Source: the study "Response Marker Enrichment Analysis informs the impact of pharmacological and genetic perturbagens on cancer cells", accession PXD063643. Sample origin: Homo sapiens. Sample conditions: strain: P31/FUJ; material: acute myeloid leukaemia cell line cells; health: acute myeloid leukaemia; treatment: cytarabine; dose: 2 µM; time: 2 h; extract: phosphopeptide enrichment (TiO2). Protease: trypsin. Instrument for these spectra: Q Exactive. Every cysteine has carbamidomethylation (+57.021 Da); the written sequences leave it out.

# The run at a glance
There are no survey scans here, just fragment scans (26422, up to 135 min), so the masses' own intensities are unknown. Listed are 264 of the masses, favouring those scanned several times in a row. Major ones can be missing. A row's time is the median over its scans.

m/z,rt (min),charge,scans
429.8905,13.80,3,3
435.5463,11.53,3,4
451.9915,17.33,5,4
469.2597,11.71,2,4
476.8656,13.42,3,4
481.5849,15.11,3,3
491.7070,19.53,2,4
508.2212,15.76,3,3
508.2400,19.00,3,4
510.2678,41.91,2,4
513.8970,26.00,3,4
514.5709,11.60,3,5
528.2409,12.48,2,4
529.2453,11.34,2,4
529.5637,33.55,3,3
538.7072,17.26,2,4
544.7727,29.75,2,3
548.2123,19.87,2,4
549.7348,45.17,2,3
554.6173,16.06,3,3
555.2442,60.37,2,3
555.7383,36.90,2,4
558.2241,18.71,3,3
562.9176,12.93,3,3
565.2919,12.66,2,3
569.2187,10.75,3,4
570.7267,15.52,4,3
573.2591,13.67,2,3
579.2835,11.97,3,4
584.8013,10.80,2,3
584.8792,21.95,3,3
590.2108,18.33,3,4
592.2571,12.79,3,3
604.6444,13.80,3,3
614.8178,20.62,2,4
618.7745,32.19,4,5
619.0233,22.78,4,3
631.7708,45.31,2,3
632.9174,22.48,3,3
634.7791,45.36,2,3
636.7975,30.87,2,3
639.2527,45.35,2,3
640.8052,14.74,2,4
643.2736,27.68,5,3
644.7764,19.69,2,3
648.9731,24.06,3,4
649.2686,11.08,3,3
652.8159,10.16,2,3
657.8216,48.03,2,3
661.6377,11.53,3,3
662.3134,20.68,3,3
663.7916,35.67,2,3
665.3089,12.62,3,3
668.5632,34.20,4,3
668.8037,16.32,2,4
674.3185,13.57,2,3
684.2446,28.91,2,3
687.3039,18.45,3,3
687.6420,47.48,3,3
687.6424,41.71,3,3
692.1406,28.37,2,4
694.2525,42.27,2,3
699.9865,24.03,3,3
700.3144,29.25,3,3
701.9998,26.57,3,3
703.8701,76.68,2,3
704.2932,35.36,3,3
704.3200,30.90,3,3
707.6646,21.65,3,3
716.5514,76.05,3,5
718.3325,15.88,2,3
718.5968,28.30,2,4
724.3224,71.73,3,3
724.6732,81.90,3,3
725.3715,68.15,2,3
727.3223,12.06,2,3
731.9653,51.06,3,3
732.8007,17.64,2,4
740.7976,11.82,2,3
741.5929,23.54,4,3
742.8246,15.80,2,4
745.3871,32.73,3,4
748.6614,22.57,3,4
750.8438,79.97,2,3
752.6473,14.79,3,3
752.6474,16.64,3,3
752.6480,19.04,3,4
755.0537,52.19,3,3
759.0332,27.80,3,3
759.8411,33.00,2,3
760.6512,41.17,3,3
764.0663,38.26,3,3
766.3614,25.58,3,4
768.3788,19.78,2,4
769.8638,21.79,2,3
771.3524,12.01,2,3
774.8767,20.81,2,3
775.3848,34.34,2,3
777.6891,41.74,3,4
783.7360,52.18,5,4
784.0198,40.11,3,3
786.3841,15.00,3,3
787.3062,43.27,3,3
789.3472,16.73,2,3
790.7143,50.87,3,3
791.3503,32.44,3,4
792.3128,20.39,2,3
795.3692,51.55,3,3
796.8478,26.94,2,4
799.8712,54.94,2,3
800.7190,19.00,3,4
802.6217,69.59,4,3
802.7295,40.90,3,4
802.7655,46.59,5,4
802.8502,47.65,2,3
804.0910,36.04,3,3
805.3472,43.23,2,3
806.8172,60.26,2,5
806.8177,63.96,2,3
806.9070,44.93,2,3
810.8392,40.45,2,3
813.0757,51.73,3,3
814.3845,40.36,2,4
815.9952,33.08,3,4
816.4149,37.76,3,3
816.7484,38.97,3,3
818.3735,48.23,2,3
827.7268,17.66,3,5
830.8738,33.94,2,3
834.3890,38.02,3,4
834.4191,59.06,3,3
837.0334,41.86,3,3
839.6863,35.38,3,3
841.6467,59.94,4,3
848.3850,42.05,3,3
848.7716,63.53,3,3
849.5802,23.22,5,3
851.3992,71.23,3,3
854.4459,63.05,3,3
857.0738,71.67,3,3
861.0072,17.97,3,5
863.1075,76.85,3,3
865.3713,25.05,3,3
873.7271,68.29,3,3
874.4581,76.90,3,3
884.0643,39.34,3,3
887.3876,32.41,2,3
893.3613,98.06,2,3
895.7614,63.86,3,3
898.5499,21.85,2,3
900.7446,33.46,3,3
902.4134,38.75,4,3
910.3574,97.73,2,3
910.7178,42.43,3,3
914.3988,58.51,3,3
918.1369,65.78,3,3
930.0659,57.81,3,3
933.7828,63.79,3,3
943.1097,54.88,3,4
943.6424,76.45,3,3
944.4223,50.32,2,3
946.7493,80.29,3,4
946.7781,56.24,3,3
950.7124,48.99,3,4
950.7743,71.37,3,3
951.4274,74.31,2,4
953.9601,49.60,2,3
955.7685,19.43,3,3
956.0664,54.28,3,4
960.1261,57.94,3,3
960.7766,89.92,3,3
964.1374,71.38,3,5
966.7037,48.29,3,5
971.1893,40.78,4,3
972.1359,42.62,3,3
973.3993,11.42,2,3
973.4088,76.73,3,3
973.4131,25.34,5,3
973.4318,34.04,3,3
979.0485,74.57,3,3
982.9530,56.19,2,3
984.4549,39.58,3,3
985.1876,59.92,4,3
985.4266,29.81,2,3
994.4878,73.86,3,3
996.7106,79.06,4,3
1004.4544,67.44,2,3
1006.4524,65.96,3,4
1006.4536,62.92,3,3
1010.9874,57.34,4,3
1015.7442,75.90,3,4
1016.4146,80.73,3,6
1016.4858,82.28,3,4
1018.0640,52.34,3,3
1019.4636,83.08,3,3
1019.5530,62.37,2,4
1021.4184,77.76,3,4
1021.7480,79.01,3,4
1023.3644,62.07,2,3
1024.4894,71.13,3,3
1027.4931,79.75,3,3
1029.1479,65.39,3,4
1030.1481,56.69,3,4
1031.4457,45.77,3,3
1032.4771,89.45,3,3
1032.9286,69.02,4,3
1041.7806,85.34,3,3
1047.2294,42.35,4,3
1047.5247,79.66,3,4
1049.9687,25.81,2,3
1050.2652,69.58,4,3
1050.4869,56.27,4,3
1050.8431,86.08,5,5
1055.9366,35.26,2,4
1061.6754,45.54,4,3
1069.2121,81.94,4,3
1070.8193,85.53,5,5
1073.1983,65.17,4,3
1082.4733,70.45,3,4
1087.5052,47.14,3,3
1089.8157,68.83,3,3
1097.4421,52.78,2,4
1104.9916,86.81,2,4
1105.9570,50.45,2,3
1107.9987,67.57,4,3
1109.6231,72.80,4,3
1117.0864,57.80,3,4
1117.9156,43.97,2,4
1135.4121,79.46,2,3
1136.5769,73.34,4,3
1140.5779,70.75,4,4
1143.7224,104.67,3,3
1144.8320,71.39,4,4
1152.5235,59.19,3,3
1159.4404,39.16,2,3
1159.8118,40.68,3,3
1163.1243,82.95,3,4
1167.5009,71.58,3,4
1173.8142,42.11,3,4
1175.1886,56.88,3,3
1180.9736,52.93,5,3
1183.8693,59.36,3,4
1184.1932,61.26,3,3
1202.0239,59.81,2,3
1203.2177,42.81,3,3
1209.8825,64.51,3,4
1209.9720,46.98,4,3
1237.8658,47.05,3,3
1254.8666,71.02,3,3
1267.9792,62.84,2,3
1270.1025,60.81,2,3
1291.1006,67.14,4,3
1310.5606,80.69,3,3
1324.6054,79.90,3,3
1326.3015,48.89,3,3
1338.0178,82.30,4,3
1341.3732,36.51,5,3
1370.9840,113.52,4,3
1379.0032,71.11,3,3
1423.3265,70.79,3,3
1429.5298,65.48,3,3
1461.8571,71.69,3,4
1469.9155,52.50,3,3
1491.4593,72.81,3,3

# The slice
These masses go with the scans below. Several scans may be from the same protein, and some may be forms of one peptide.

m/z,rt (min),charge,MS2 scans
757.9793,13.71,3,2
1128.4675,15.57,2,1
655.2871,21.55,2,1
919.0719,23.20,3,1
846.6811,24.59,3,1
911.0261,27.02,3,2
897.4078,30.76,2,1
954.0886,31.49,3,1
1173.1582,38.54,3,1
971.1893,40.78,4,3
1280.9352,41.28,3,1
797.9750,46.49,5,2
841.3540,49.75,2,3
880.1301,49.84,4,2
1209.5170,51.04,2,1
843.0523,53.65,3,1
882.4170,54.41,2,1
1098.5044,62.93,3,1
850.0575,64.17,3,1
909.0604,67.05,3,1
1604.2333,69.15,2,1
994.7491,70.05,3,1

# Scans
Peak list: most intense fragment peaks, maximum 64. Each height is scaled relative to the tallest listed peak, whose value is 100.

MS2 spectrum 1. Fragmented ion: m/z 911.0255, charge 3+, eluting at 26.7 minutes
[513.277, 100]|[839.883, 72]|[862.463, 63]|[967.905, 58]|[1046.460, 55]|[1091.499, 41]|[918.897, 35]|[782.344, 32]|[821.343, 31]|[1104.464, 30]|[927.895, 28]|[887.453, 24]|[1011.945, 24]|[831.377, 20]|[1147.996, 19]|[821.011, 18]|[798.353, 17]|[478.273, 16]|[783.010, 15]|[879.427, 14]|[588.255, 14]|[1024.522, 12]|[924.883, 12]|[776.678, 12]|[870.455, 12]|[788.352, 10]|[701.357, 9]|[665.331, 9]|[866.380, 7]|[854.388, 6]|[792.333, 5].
Top candidate: ATS[Phospho]PSSSVS[Phospho]GDFDDGHHSVSTPGPSR - possible, 40% / ATS[Phospho]PSSS[Phospho]VSGDFDDGHHSVSTPGPSR - unlikely, 15% / ATSPS[Phospho]SSVS[Phospho]GDFDDGHHSVSTPGPSR - unlikely, 5% / AT[Phospho]SPSSSVS[Phospho]GDFDDGHHSVSTPGPSR - unlikely, 5%
Explained peaks for the first candidate:
513.28	y5
701.36	y7
798.35	y15 2+
887.45	y9
918.90	y18-H3PO4 2+
967.91	y18 2+
1011.95	y20-H3PO4 2+
1024.52	y10
1104.46	y21 2+

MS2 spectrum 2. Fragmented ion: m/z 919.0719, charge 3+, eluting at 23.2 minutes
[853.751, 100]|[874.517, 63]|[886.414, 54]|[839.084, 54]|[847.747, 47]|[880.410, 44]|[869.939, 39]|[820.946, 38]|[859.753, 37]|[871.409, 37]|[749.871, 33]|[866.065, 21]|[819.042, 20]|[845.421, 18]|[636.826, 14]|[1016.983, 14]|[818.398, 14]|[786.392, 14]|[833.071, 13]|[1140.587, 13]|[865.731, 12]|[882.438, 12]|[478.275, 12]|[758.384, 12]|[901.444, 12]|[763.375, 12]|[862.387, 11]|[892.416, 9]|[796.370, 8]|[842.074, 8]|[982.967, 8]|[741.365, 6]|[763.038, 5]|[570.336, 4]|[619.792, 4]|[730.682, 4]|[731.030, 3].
Top candidate: TTS[Phospho]VRS[Phospho]EAGAHPEGMEGATRPGLQR - unlikely, 30% / T[Phospho]TSVRS[Phospho]EAGAHPEGMEGATRPGLQR - unlikely, 25% / TT[Phospho]SVRS[Phospho]EAGAHPEGMEGATRPGLQR - unlikely, 20% / T[Phospho]TS[Phospho]VRSEAGAHPEGMEGATRPGLQR - unlikely, 5%
Explained peaks for the first candidate:
478.28	y9 2+
570.34	y5
636.83	y12 2+
741.37	y14-NH3 2+
749.87	y14 2+
818.40	y15 2+
845.42	y16-NH3 2+
882.44	y17 2+
886.41	parent-H3PO4 3+
1016.98	y20-H3PO4 2+

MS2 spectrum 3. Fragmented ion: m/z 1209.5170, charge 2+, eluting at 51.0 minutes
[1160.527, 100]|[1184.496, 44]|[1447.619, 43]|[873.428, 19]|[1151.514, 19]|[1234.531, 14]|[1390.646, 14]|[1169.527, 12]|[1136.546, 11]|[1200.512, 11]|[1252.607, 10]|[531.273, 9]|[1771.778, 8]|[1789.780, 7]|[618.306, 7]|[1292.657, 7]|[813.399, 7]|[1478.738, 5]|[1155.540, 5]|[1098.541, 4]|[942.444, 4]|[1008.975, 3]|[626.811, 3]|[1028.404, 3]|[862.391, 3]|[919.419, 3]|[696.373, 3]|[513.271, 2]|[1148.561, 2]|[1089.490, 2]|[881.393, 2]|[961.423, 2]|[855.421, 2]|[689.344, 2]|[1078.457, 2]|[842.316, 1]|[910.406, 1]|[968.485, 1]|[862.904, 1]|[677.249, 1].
Top candidate: SSEFEDFWRPPS[Phospho]PSASPASEK - confident, 99%
Explained peaks:
531.27	y5
618.31	y6
689.34	y7
813.40	y15-H3PO4 2+
842.32	b7
855.42	y9-H2O
862.39	y15 2+
873.43	y9
942.44	y10-H3PO4
1008.98	y18-H3PO4 2+
1028.40	b8
1136.55	y12-H3PO4
1160.53	parent-H3PO4 2+
1184.50	b9
1200.51	parent-H2O 2+
1234.53	y12
1292.66	y13-H3PO4
1447.62	b12-H3PO4
1478.74	y14-H3PO4
1789.78	b16-H3PO4

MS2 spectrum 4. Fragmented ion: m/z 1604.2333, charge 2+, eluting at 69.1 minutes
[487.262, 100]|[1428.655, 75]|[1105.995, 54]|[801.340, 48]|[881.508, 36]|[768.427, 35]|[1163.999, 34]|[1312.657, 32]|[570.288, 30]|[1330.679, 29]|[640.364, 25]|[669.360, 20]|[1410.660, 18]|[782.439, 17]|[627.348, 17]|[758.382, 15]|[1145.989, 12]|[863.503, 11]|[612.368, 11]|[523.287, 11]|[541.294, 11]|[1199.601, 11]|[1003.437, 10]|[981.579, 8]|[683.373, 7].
Top candidate: VVLGDGVQLPPGDYSTT[Phospho]PGGTLFSTT[Phospho]PGGTR - unlikely, 20% / VVLGDGVQLPPGDYS[Phospho]TTPGGTLFSTT[Phospho]PGGTR - unlikely, 20% / VVLGDGVQLPPGDYSTT[Phospho]PGGTLFS[Phospho]TTPGGTR - unlikely, 10% / VVLGDGVQLPPGDYS[Phospho]TTPGGTLFS[Phospho]TTPGGTR - unlikely, 10%
Explained peaks for the first candidate:
487.26	y5
523.29	b6-H2O
541.29	b6
570.29	y6-H3PO4
612.37	a7
640.36	b7
758.38	y8-H3PO4
768.43	b8
863.50	b9-H2O
881.51	b9
1003.44	y9
1164.00	y22 2+
1330.68	y14-H3PO4
1410.66	y14-H2O
1428.66	y14

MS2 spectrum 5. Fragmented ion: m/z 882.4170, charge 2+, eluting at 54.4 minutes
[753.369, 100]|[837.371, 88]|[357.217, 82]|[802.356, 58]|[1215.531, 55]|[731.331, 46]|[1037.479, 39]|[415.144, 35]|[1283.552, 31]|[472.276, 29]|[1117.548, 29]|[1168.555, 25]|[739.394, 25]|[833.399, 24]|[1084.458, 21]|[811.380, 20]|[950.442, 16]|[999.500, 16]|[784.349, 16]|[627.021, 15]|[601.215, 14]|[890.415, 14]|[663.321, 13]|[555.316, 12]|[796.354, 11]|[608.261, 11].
Top candidate: AAAGPLDMSLPST[Phospho]PDIK - probable, 85% / AAAGPLDMSLPS[Phospho]TPDIK - unlikely, 15%
Explained peaks for the first candidate:
357.22	y3-H2O
472.28	y4
555.32	y5-H3PO4
739.39	y7-H3PO4
796.35	b9-H2O
802.36	y15-H2O 2+
811.38	y15 2+
837.37	y7
950.44	y8
1037.48	y9
1168.56	y10
1283.55	y11

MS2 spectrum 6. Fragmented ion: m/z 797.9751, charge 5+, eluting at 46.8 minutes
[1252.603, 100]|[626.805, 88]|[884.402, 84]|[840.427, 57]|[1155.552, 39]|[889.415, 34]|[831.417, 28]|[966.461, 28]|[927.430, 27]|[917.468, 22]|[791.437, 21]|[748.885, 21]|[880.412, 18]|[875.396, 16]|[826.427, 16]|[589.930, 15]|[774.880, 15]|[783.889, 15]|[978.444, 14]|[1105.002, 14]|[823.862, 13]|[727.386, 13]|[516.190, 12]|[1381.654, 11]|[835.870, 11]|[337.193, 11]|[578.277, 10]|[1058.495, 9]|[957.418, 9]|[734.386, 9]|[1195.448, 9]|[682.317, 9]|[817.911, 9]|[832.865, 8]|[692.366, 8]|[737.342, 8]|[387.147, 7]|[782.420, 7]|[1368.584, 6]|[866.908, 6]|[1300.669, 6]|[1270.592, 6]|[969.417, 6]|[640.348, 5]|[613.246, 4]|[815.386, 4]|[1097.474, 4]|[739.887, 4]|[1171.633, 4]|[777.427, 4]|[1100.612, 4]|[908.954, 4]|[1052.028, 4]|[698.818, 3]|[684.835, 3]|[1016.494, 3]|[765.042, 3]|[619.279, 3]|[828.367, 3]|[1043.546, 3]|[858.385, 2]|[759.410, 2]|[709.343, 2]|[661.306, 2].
Top candidate: NS[Phospho]PVTKT[Phospho]PPRDLPTIPGVTSPSSDEPPMEASQSHLR - likely, 70% / NS[Phospho]PVT[Phospho]KTPPRDLPTIPGVTSPSSDEPPMEASQSHLR - unlikely, 10% / NSPVT[Phospho]KT[Phospho]PPRDLPTIPGVTSPSSDEPPMEASQSHLR - unlikely, 5%
Explained peaks for the first candidate:
387.15	int(PSSD)
516.19	int(PSSDE)
578.28	y10 2+
589.93	y16 3+
613.25	int(PSSDEP)
626.81	y11 2+
640.35	y5
682.32	y12-H2O 2+
684.84	b12-H3PO4 2+
727.39	y6
783.89	b14-H3PO4 2+
823.86	b14-H2O 2+
832.87	b14 2+
835.87	y15 2+
840.43	b15-H3PO4 2+
875.40	y16-H2O 2+
880.41	b15-H2O 2+
884.40	y16 2+
889.42	b15 2+
917.47	b17-H3PO4 2+
966.46	b17 2+
969.42	y18-H2O 2+
978.44	y18 2+
1058.50	y9
1105.00	y21 2+
1155.55	y10
1252.60	y11
1381.65	y12

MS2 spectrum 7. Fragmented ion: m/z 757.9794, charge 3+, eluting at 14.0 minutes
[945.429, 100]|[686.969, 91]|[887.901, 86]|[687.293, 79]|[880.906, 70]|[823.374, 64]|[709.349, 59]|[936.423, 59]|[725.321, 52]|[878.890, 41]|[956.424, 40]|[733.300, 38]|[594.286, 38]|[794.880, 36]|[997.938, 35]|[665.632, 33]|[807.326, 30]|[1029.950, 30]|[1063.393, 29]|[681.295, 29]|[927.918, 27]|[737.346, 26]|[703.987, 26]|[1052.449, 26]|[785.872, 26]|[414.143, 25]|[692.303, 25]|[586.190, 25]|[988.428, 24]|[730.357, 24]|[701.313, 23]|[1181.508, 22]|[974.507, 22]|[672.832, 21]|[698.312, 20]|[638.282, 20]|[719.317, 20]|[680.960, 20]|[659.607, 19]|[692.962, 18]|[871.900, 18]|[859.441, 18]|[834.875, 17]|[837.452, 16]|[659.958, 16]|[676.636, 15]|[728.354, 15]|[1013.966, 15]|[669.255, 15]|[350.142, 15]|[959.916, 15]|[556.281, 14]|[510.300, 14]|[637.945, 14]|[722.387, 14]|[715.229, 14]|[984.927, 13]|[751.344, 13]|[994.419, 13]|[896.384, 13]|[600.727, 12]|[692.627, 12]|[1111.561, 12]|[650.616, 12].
Top candidate: M[Oxidation]HEGDEGPGHHHKPGLGEGT[Phospho]P - confident, 99%
Explained peaks:
414.14	b3
556.28	y11-H3PO4 2+
586.19	b5
600.73	b11 2+
669.26	b12 2+
709.35	y8-H3PO4
715.23	b6
725.32	parent-H3PO4 3+
730.36	y15-H3PO4 2+
733.30	b13 2+
794.88	y16-H3PO4 2+
807.33	y8
834.88	y16-H2O 2+
837.45	y9-H3PO4
880.91	y18-H3PO4 2+
945.43	y19-H3PO4 2+
959.92	b18 2+
974.51	y10-H3PO4
988.43	b19 2+
994.42	y19 2+
1013.97	y20-H3PO4 2+
1029.95	b20-H3PO4 2+
1063.39	b10
1111.56	y11-H3PO4

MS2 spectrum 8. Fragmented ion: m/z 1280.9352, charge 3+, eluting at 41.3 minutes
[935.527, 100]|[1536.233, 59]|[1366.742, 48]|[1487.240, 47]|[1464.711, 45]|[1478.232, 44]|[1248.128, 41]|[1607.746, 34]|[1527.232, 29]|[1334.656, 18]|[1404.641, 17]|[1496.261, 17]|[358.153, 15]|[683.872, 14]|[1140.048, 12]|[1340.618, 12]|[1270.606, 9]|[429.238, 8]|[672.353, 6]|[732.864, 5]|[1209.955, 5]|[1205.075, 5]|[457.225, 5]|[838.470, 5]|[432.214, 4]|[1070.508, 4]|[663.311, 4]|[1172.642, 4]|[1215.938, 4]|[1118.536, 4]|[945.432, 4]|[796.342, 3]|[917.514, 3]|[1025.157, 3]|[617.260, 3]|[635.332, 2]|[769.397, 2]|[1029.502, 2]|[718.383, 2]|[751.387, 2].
Top candidate: LEDVSKPPAYAYPATPSSHPTS[Phospho]PPPAS[Phospho]PPPTPGITR - possible, 40% / LEDVSKPPAYAYPATPSS[Phospho]HPTSPPPAS[Phospho]PPPTPGITR - unlikely, 20% / LEDVSKPPAYAYPATPS[Phospho]SHPTSPPPAS[Phospho]PPPTPGITR - unlikely, 15% / LEDVSKPPAYAYPAT[Phospho]PSSHPTSPPPAS[Phospho]PPPTPGITR - unlikely, 5%
Explained peaks for the first candidate:
358.15	b3
429.24	y4-NH3
457.23	b4
663.31	int(PPAYAY)
672.35	b6
683.87	y14-H3PO4 2+
732.86	y14 2+
751.39	b7-H2O
769.40	b7
838.47	y8
917.51	y9-H2O
935.53	y9
1070.51	y21-H3PO4 2+
1140.05	b22-H3PO4 2+
1172.64	y12-H3PO4
1205.08	y24-H3PO4 2+
1270.61	y12
1334.66	b12
1366.74	y14-H3PO4
1404.64	b27-H3PO4 2+
1464.71	y14
1536.23	y30-H3PO4 2+

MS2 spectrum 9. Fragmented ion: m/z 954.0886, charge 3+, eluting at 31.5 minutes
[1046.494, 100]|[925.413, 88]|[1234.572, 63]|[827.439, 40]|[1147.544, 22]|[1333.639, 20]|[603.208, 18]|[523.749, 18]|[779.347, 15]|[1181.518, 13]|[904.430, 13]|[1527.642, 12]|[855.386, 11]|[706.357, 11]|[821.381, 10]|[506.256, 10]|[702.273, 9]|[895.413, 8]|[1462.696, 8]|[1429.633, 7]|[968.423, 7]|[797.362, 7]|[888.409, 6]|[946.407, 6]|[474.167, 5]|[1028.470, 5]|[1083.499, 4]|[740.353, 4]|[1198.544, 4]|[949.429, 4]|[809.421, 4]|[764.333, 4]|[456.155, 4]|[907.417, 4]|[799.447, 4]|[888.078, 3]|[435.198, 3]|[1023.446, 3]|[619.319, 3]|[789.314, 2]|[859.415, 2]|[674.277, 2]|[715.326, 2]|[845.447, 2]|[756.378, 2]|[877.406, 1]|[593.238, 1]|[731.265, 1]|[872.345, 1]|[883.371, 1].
Top candidate: RIS[Phospho]SSSVQPCSEEVSTPQDSLAQCK - unlikely, 35% / RISS[Phospho]SSVQPCSEEVSTPQDSLAQCK - unlikely, 25% / RISSS[Phospho]SVQPCSEEVSTPQDSLAQCK - unlikely, 25% / RISSSS[Phospho]VQPCSEEVSTPQDSLAQCK - unlikely, 10%
Explained peaks for the first candidate:
435.20	y3
474.17	int(PCSE)
523.75	y9 2+
593.24	b5-H2O
603.21	int(PCSEE)
619.32	y5
702.27	int(PCSEEV)
706.36	y6
715.33	b13-H3PO4 2+
779.35	b7-H2O
797.36	b7
821.38	y7
827.44	b8-H3PO4
907.42	b8-H2O
925.41	b8
949.43	y8
968.42	y17 2+
1023.45	y18-H2O 2+
1028.47	y9-H2O
1046.49	y9
1147.54	y10
1234.57	y11
1333.64	y12
1429.63	b13-H3PO4
1462.70	y13

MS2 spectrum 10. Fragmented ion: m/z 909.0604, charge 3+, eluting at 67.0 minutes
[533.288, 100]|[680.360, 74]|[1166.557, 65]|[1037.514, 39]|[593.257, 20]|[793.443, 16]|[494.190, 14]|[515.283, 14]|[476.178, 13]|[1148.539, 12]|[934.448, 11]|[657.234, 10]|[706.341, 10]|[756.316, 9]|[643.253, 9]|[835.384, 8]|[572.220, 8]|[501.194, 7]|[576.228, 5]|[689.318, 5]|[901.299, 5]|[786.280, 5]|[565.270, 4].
Top candidate: NYSEVIEVDES[Phospho]DVEEDIFPTTSK - probable, 90%
Explained peaks:
476.18	b4-H2O
494.19	b4
515.28	y5-H2O
533.29	y5
576.23	b5-NH3
593.26	b5
680.36	y6
689.32	b6-NH3
706.34	b6
793.44	y7
835.38	b7
934.45	b8
1037.51	y9
1148.54	y10-H2O
1166.56	y10

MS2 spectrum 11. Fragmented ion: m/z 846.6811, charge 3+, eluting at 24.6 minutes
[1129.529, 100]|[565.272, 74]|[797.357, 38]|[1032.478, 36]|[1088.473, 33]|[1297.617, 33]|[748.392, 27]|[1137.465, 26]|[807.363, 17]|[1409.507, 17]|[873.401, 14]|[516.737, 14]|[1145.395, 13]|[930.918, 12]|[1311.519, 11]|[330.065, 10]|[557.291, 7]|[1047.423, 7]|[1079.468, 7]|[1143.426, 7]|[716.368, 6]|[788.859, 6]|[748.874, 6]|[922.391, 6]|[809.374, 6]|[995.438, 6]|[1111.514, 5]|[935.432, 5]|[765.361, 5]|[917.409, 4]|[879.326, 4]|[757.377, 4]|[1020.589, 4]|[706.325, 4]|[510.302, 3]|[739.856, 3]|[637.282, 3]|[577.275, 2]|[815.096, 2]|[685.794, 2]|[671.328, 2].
Top candidate: YTGEEDGAGGHS[Phospho]PAPPQTEECLR - confident, 99%
Explained peaks:
516.74	y8 2+
565.27	y9 2+
577.28	y4
706.33	y5
807.36	y6
809.37	y15-H3PO4 2+
873.40	y17-H3PO4 2+
917.41	y7-H2O
922.39	y17 2+
930.92	y18-H3PO4 2+
935.43	y7
995.44	y19-H3PO4 2+
1032.48	y8
1088.47	y21-H3PO4 2+
1111.51	y9-H2O
1129.53	y9
1137.47	y21 2+
1143.43	b12-H3PO4
1297.62	y11
1311.52	b14-H3PO4
1409.51	b14

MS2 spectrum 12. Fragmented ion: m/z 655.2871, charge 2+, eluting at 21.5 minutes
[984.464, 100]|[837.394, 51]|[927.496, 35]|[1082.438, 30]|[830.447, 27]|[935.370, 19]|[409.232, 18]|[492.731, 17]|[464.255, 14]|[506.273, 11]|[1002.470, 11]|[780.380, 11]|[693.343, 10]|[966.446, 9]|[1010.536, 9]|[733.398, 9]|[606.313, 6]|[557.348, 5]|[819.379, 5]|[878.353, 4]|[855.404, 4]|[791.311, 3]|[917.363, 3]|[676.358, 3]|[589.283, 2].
Top candidate: NIFGSSQS[Phospho]PHR - probable, 90% / NIFGSS[Phospho]QSPHR - unlikely, 5%
Explained peaks for the first candidate:
409.23	y3
492.73	y9-H3PO4 2+
606.31	y5-H3PO4
693.34	y6-H3PO4
780.38	y7-H3PO4
791.31	y6
837.39	y8-H3PO4
878.35	y7
917.36	y8-H2O
935.37	y8
984.46	y9-H3PO4
1082.44	y9

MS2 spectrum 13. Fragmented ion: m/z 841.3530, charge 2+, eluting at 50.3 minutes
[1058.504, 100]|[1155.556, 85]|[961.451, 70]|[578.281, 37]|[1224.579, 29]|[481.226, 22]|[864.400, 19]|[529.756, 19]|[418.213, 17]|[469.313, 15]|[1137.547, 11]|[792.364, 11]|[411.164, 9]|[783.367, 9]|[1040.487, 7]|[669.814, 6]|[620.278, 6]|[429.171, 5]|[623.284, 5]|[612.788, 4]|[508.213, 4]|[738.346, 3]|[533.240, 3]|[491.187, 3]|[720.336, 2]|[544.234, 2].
Top candidate: SGTNS[Phospho]PPPPFSDWGR - confident, 99%
Explained peaks:
429.17	b5-H3PO4
481.23	y8 2+
529.76	y9 2+
578.28	y10 2+
612.79	y11-H3PO4 2+
620.28	y5
623.28	b7-H3PO4
669.81	y12-H3PO4 2+
720.34	b8-H3PO4
792.36	parent-H3PO4 2+
864.40	y7
961.45	y8
1040.49	y9-H2O
1058.50	y9
1137.55	y10-H2O
1155.56	y10
1224.58	y11-H3PO4

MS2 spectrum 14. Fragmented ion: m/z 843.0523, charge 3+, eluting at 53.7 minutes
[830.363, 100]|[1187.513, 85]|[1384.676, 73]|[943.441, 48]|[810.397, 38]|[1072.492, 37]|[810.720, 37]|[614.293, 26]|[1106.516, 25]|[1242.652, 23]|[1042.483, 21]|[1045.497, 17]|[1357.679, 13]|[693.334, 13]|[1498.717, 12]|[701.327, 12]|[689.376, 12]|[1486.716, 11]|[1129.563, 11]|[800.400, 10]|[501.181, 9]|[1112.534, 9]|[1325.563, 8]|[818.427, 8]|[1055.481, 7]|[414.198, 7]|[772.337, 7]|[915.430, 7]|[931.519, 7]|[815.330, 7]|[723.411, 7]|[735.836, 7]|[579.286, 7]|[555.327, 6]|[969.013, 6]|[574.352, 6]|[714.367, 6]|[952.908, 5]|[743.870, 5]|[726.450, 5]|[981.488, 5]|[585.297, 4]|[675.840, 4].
Top candidate: RNDDISELEDLS[Phospho]ELEDLKDAK - confident, 99%
Explained peaks:
574.35	y5
614.29	b5
689.38	y6
701.33	b6
743.87	y13-H3PO4 2+
800.40	y7-H2O
810.40	parent-H3PO4 3+
818.43	y7
830.36	b7
931.52	y8
943.44	b8
1055.48	b9-NH3
1072.49	b9
1106.52	b19-H3PO4 2+
1129.56	y10-H3PO4
1187.51	b10
1242.65	y11-H3PO4
1357.68	y12-H3PO4
1486.72	y13-H3PO4

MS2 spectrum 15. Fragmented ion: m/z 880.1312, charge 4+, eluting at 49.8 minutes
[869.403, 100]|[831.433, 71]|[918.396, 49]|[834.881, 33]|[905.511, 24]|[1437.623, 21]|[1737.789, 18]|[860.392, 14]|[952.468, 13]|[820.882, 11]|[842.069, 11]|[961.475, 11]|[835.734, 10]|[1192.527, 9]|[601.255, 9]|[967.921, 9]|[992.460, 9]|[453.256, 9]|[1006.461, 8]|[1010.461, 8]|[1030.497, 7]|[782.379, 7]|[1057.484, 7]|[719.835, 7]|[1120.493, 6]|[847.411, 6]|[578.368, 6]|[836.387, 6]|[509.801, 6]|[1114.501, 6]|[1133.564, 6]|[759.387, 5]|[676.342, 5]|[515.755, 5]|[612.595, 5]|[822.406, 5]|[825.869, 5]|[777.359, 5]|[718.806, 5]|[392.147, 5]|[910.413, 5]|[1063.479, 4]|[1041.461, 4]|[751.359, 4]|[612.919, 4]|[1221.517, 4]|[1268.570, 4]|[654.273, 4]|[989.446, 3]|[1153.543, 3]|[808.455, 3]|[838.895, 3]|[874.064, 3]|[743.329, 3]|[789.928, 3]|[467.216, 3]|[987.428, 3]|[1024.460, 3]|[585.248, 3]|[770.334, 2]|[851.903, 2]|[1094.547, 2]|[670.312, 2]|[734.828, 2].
Top candidate: VKAS[Phospho]PITNDGEDEFVPSDGLDKDEYTFS[Phospho]PGK - likely, 80% / VKAS[Phospho]PITNDGEDEFVPSDGLDKDEYT[Phospho]FSPGK - unlikely, 5%
Explained peaks for the first candidate:
392.15	int(DEF)
578.37	b6-H3PO4
585.25	int(PSDGLD)
612.60	y16 3+
654.27	b12 2+
676.34	b6
718.81	b13 2+
719.84	y13-H3PO4 2+
759.39	b7-H2O
777.36	y14-H3PO4 2+
820.88	y15-H3PO4 2+
869.40	y16-H3PO4 2+
918.40	y16 2+
967.92	y17 2+
989.45	b9-NH3
992.46	y18-H3PO4 2+
1006.46	b9
1041.46	y18 2+
1063.48	b10
1094.55	b11-H3PO4
1114.50	y20-H3PO4 2+
1153.54	y10-H3PO4
1192.53	b11
1268.57	y11-H3PO4
1737.79	y16-H3PO4

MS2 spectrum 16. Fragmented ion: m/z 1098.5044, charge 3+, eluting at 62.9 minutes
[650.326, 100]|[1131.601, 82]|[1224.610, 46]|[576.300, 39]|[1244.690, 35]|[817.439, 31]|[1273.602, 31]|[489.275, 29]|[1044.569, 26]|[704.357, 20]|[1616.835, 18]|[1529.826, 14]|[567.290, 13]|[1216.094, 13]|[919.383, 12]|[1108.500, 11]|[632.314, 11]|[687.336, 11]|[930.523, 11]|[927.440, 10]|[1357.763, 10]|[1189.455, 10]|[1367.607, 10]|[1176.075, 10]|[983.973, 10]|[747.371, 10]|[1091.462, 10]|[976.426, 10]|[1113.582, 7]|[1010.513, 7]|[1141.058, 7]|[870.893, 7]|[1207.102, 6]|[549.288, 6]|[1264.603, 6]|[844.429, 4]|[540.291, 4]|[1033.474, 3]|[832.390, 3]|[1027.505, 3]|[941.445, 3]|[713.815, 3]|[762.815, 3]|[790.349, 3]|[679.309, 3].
Top candidate: HSVTAAT[Phospho]PPPS[Phospho]PTSGESGDLLSNLLQSPSSAK - likely, 65% / HSVTAAT[Phospho]PPPSPTS[Phospho]GESGDLLSNLLQSPSSAK - unlikely, 10% / HSVTAAT[Phospho]PPPSPT[Phospho]SGESGDLLSNLLQSPSSAK - unlikely, 5% / HSVTAATPPPS[Phospho]PTS[Phospho]GESGDLLSNLLQSPSSAK - unlikely, 5%
Explained peaks for the first candidate:
489.28	y5
549.29	b6-H2O
567.29	b6
576.30	y6
650.33	b7-H3PO4
687.34	y7-NH3
704.36	y7
747.37	b8-H3PO4
790.35	b16-H3PO4 2+
817.44	y8
844.43	b9-H3PO4
930.52	y9
976.43	b20-H3PO4 2+
1044.57	y10
1108.50	b11-H3PO4
1113.58	y11-H2O
1131.60	y11
1176.08	y24-H3PO4 2+
1216.09	y24-H2O 2+
1224.61	y25-H3PO4 2+
1244.69	y12
1264.60	y25-H2O 2+
1273.60	y25 2+
1357.76	y13
1529.83	y15
1616.84	y16

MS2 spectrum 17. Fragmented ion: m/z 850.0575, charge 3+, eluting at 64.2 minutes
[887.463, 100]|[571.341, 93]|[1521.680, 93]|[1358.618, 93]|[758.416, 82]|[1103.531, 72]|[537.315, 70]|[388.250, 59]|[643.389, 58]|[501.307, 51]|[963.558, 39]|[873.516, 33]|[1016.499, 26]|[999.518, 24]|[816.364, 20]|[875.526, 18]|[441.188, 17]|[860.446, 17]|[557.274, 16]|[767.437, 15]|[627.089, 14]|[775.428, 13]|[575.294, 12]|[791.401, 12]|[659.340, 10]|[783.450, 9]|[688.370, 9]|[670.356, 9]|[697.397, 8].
Top candidate: LSAITMALQYGS[Phospho]ESEEDAALAAAR - probable, 85%
Explained peaks:
501.31	y5
643.39	y7
670.36	b7-H2O
688.37	b7
758.42	y8
783.45	b8-H2O
887.46	y9
1016.50	y10
1103.53	y11
1358.62	y14-H3PO4
1521.68	y15-H3PO4

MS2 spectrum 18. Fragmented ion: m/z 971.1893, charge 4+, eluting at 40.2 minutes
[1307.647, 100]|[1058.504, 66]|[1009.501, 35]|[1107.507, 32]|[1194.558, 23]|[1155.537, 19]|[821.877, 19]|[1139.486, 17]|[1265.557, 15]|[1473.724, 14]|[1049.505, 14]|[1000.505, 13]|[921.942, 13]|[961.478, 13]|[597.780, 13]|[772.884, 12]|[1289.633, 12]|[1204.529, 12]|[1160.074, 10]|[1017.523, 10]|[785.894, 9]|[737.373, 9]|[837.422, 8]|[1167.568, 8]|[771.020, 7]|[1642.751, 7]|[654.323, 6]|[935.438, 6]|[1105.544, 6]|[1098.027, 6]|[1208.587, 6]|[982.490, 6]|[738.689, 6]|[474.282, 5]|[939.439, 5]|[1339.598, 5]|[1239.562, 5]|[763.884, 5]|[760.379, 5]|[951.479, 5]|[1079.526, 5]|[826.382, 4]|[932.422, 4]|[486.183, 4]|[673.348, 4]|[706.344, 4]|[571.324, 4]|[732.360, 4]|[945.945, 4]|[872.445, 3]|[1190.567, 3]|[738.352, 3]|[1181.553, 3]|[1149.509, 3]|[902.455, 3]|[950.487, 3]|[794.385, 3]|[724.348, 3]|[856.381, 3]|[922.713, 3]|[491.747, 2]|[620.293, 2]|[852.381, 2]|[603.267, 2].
Top candidate: VKEVHDELEDLPS[Phospho]PPPPLS[Phospho]PPPTTS[Phospho]PHKQTEDK - likely, 80%
Explained peaks:
491.75	y8 2+
597.78	b10 2+
603.27	y5-NH3
620.29	y5
654.32	b11 2+
724.35	y13-H3PO4 2+
737.37	b13-H3PO4 2+
771.02	y20 3+
772.88	y14-H3PO4 2+
785.89	b14-H3PO4 2+
821.88	y14 2+
826.38	b14-NH3 2+
837.42	b7
856.38	y15-H3PO4 2+
950.49	b8
982.49	y8
1058.50	y19-H3PO4 2+
1079.53	b9
1107.51	y19 2+
1149.51	y9
1194.56	b10
1289.63	b11-H2O
1307.65	b11
1473.72	b13-H3PO4
1642.75	y14

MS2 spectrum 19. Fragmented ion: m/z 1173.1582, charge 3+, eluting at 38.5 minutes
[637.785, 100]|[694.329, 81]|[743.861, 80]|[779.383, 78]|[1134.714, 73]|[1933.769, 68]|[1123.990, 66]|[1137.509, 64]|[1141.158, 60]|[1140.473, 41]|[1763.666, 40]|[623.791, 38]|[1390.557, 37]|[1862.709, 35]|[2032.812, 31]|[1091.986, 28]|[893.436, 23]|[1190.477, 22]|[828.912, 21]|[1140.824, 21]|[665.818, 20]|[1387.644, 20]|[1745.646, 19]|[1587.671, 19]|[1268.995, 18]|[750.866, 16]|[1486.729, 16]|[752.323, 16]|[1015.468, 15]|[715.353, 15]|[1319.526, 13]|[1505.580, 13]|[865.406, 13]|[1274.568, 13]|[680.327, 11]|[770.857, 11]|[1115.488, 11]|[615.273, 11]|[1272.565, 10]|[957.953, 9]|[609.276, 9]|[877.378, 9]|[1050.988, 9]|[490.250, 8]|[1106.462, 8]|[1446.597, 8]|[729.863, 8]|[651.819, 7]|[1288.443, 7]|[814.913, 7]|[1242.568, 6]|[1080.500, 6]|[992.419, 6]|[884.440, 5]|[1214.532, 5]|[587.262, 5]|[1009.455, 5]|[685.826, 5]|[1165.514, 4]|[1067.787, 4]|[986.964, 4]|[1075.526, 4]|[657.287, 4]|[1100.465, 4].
Top candidate: VIDVACGSGDAQTLAVT[Phospho]ENGQVWS[Phospho]WGDGDYGK as its M+2 isotope - unlikely, 30% / VIDVACGSGDAQTLAVTENGQVWS[Phospho]WGDGDY[Phospho]GK as its M+2 isotope - unlikely, 15% / VIDVACGSGDAQTLAVT[Phospho]EN[Deamidated]GQVWS[Phospho]WGDGDYGK as its M+1 isotope - unlikely, 10%
Explained peaks for the first candidate:
715.35	b7
1274.57	b13
1387.64	b14

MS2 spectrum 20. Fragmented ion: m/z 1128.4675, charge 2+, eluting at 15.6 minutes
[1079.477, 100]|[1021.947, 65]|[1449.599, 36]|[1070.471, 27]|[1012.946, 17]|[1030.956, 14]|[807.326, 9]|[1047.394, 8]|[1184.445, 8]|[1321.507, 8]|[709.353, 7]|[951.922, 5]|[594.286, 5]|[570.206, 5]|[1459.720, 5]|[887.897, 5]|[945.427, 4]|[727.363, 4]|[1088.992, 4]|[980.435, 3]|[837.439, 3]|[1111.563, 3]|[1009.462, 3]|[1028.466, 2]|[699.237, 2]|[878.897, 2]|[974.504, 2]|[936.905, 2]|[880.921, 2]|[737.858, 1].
Compared with scan 7, this peptide measures about 16.00 Da lighter. The peaks in common include scan 7's y8. Shifted by that mass, divided by the ion's charge: scan 7's b5 to 570.21, b6 to 699.24, b10 to 1047.39, b18 2+ to 951.92, b19 2+ to 980.44.
Top candidate: MHEGDEGPGHHHKPGLGEGT[Phospho]P - confident, 99%
Explained peaks:
570.21	b5
699.24	b6
709.35	y8-H3PO4
807.33	y8
837.44	y9-H3PO4
878.90	b17-NH3 2+
880.92	y18-H3PO4 2+
945.43	y19-H3PO4 2+
951.92	b18 2+
974.50	y10-H3PO4
980.44	b19 2+
1021.95	b20-H3PO4 2+
1047.39	b10
1079.48	parent-H3PO4 2+
1111.56	y11-H3PO4
1184.45	b11
1321.51	b12
1449.60	b13
1459.72	y15-H3PO4

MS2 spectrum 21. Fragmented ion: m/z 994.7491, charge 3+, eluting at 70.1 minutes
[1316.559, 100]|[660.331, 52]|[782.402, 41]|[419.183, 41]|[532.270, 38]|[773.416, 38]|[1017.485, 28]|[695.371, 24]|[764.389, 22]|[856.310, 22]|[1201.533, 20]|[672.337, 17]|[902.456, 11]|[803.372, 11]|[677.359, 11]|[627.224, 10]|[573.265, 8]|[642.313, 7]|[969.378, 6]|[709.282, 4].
Top candidate: LMAEQVM[Oxidation]EDEFDLDS[Phospho]DDELQIDER as its M+1 isotope - probable, 90%
Explained peaks:
419.18	y3
532.27	y4
573.27	b5
642.31	y5-H2O
660.33	y5
672.34	b6
773.42	y6
902.46	y7
1017.49	y8
1201.53	y10-H3PO4
1316.56	y11-H3PO4

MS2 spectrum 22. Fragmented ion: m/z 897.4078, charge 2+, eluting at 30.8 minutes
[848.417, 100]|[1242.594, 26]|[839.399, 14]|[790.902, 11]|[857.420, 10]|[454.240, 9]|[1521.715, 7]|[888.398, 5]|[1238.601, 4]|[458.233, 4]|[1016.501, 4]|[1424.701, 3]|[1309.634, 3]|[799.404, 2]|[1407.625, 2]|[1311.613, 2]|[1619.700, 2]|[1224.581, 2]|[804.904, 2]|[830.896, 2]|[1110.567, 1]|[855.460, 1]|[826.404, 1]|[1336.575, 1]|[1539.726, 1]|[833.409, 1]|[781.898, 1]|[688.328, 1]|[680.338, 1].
Top candidate: DRLS[Phospho]PESQLTEAPDR - confident, 99%
Explained peaks:
454.24	b4-H3PO4
458.23	y4
680.34	b6-H3PO4
688.33	y6
790.90	y14-H3PO4 2+
830.90	y14-H2O 2+
848.42	parent-H3PO4 2+
888.40	parent-H2O 2+
1016.50	y9
1224.58	y11-H2O
1238.60	b11-H3PO4
1242.59	y11
1309.63	b12-H3PO4
1311.61	y12-H3PO4
1336.58	b11
1407.63	b12
1424.70	y13-H3PO4
1521.72	b14-H3PO4
1619.70	b14

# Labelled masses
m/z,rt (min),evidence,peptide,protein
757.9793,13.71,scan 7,M[Oxidation]HEGDEGPGHHHKPGLGEGT[Phospho]P,S100A9
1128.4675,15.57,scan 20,MHEGDEGPGHHHKPGLGEGT[Phospho]P,S100A9
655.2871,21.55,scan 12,NIFGSSQS[Phospho]PHR (site uncertain),RAB44
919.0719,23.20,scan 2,TTS[Phospho]VRS[Phospho]EAGAHPEGMEGATRPGLQR (only a guess),"P2RY8, if the peptide is right"
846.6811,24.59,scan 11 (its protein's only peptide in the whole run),YTGEEDGAGGHS[Phospho]PAPPQTEECLR,RECQL5 (rests on one peptide)
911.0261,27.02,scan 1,ATS[Phospho]PSSSVS[Phospho]GDFDDGHHSVSTPGPSR (only a guess),"PBRM1, if the peptide is right"
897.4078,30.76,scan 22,DRLS[Phospho]PESQLTEAPDR,GFI1
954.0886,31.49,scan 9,RIS[Phospho]SSSVQPCSEEVSTPQDSLAQCK (site uncertain),HELZ
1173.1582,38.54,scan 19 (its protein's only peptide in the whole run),VIDVACGSGDAQTLAVT[Phospho]ENGQVWS[Phospho]WGDGDYGK as its M+2 isotope (only a guess),"HERC2, if the peptide is right (rests on one peptide)"
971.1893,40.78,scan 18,VKEVHDELEDLPS[Phospho]PPPPLS[Phospho]PPPTTS[Phospho]PHKQTEDK (uncertain),"GPHN, if the peptide is right"
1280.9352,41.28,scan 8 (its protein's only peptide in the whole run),LEDVSKPPAYAYPATPSSHPTS[Phospho]PPPAS[Phospho]PPPTPGITR (site uncertain),TNRC18 (rests on one peptide)
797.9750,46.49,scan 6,NS[Phospho]PVTKT[Phospho]PPRDLPTIPGVTSPSSDEPPMEASQSHLR (site uncertain),EIF4EBP1
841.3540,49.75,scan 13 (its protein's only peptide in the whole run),SGTNS[Phospho]PPPPFSDWGR,FBXO4 (rests on one peptide)
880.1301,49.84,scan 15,VKAS[Phospho]PITNDGEDEFVPSDGLDKDEYTFS[Phospho]PGK (site uncertain),TOP2B
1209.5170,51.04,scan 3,SSEFEDFWRPPS[Phospho]PSASPASEK,GFI1
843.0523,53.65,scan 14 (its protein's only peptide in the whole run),RNDDISELEDLS[Phospho]ELEDLKDAK,SMARCAD1 (rests on one peptide)
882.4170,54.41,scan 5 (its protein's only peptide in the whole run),AAAGPLDMSLPST[Phospho]PDIK (site uncertain),ATF7 (rests on one peptide)
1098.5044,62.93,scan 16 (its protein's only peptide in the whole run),HSVTAAT[Phospho]PPPS[Phospho]PTSGESGDLLSNLLQSPSSAK (site uncertain),XPO6 (rests on one peptide)
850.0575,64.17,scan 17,LSAITMALQYGS[Phospho]ESEEDAALAAAR,PBRM1
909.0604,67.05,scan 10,NYSEVIEVDES[Phospho]DVEEDIFPTTSK,MRE11
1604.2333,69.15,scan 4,VVLGDGVQLPPGDYSTT[Phospho]PGGTLFSTT[Phospho]PGGTR (only a guess),"EIF4EBP1, if the peptide is right"
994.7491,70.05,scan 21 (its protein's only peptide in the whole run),LMAEQVM[Oxidation]EDEFDLDS[Phospho]DDELQIDER as its M+1 isotope,PHF8 (rests on one peptide)

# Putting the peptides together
- Scans 3 and 22: 2 peptides of Zinc finger protein Gfi-1 (GFI1, Q99684). These scans cover residues 53-67 and 83-103 of its 422 residues.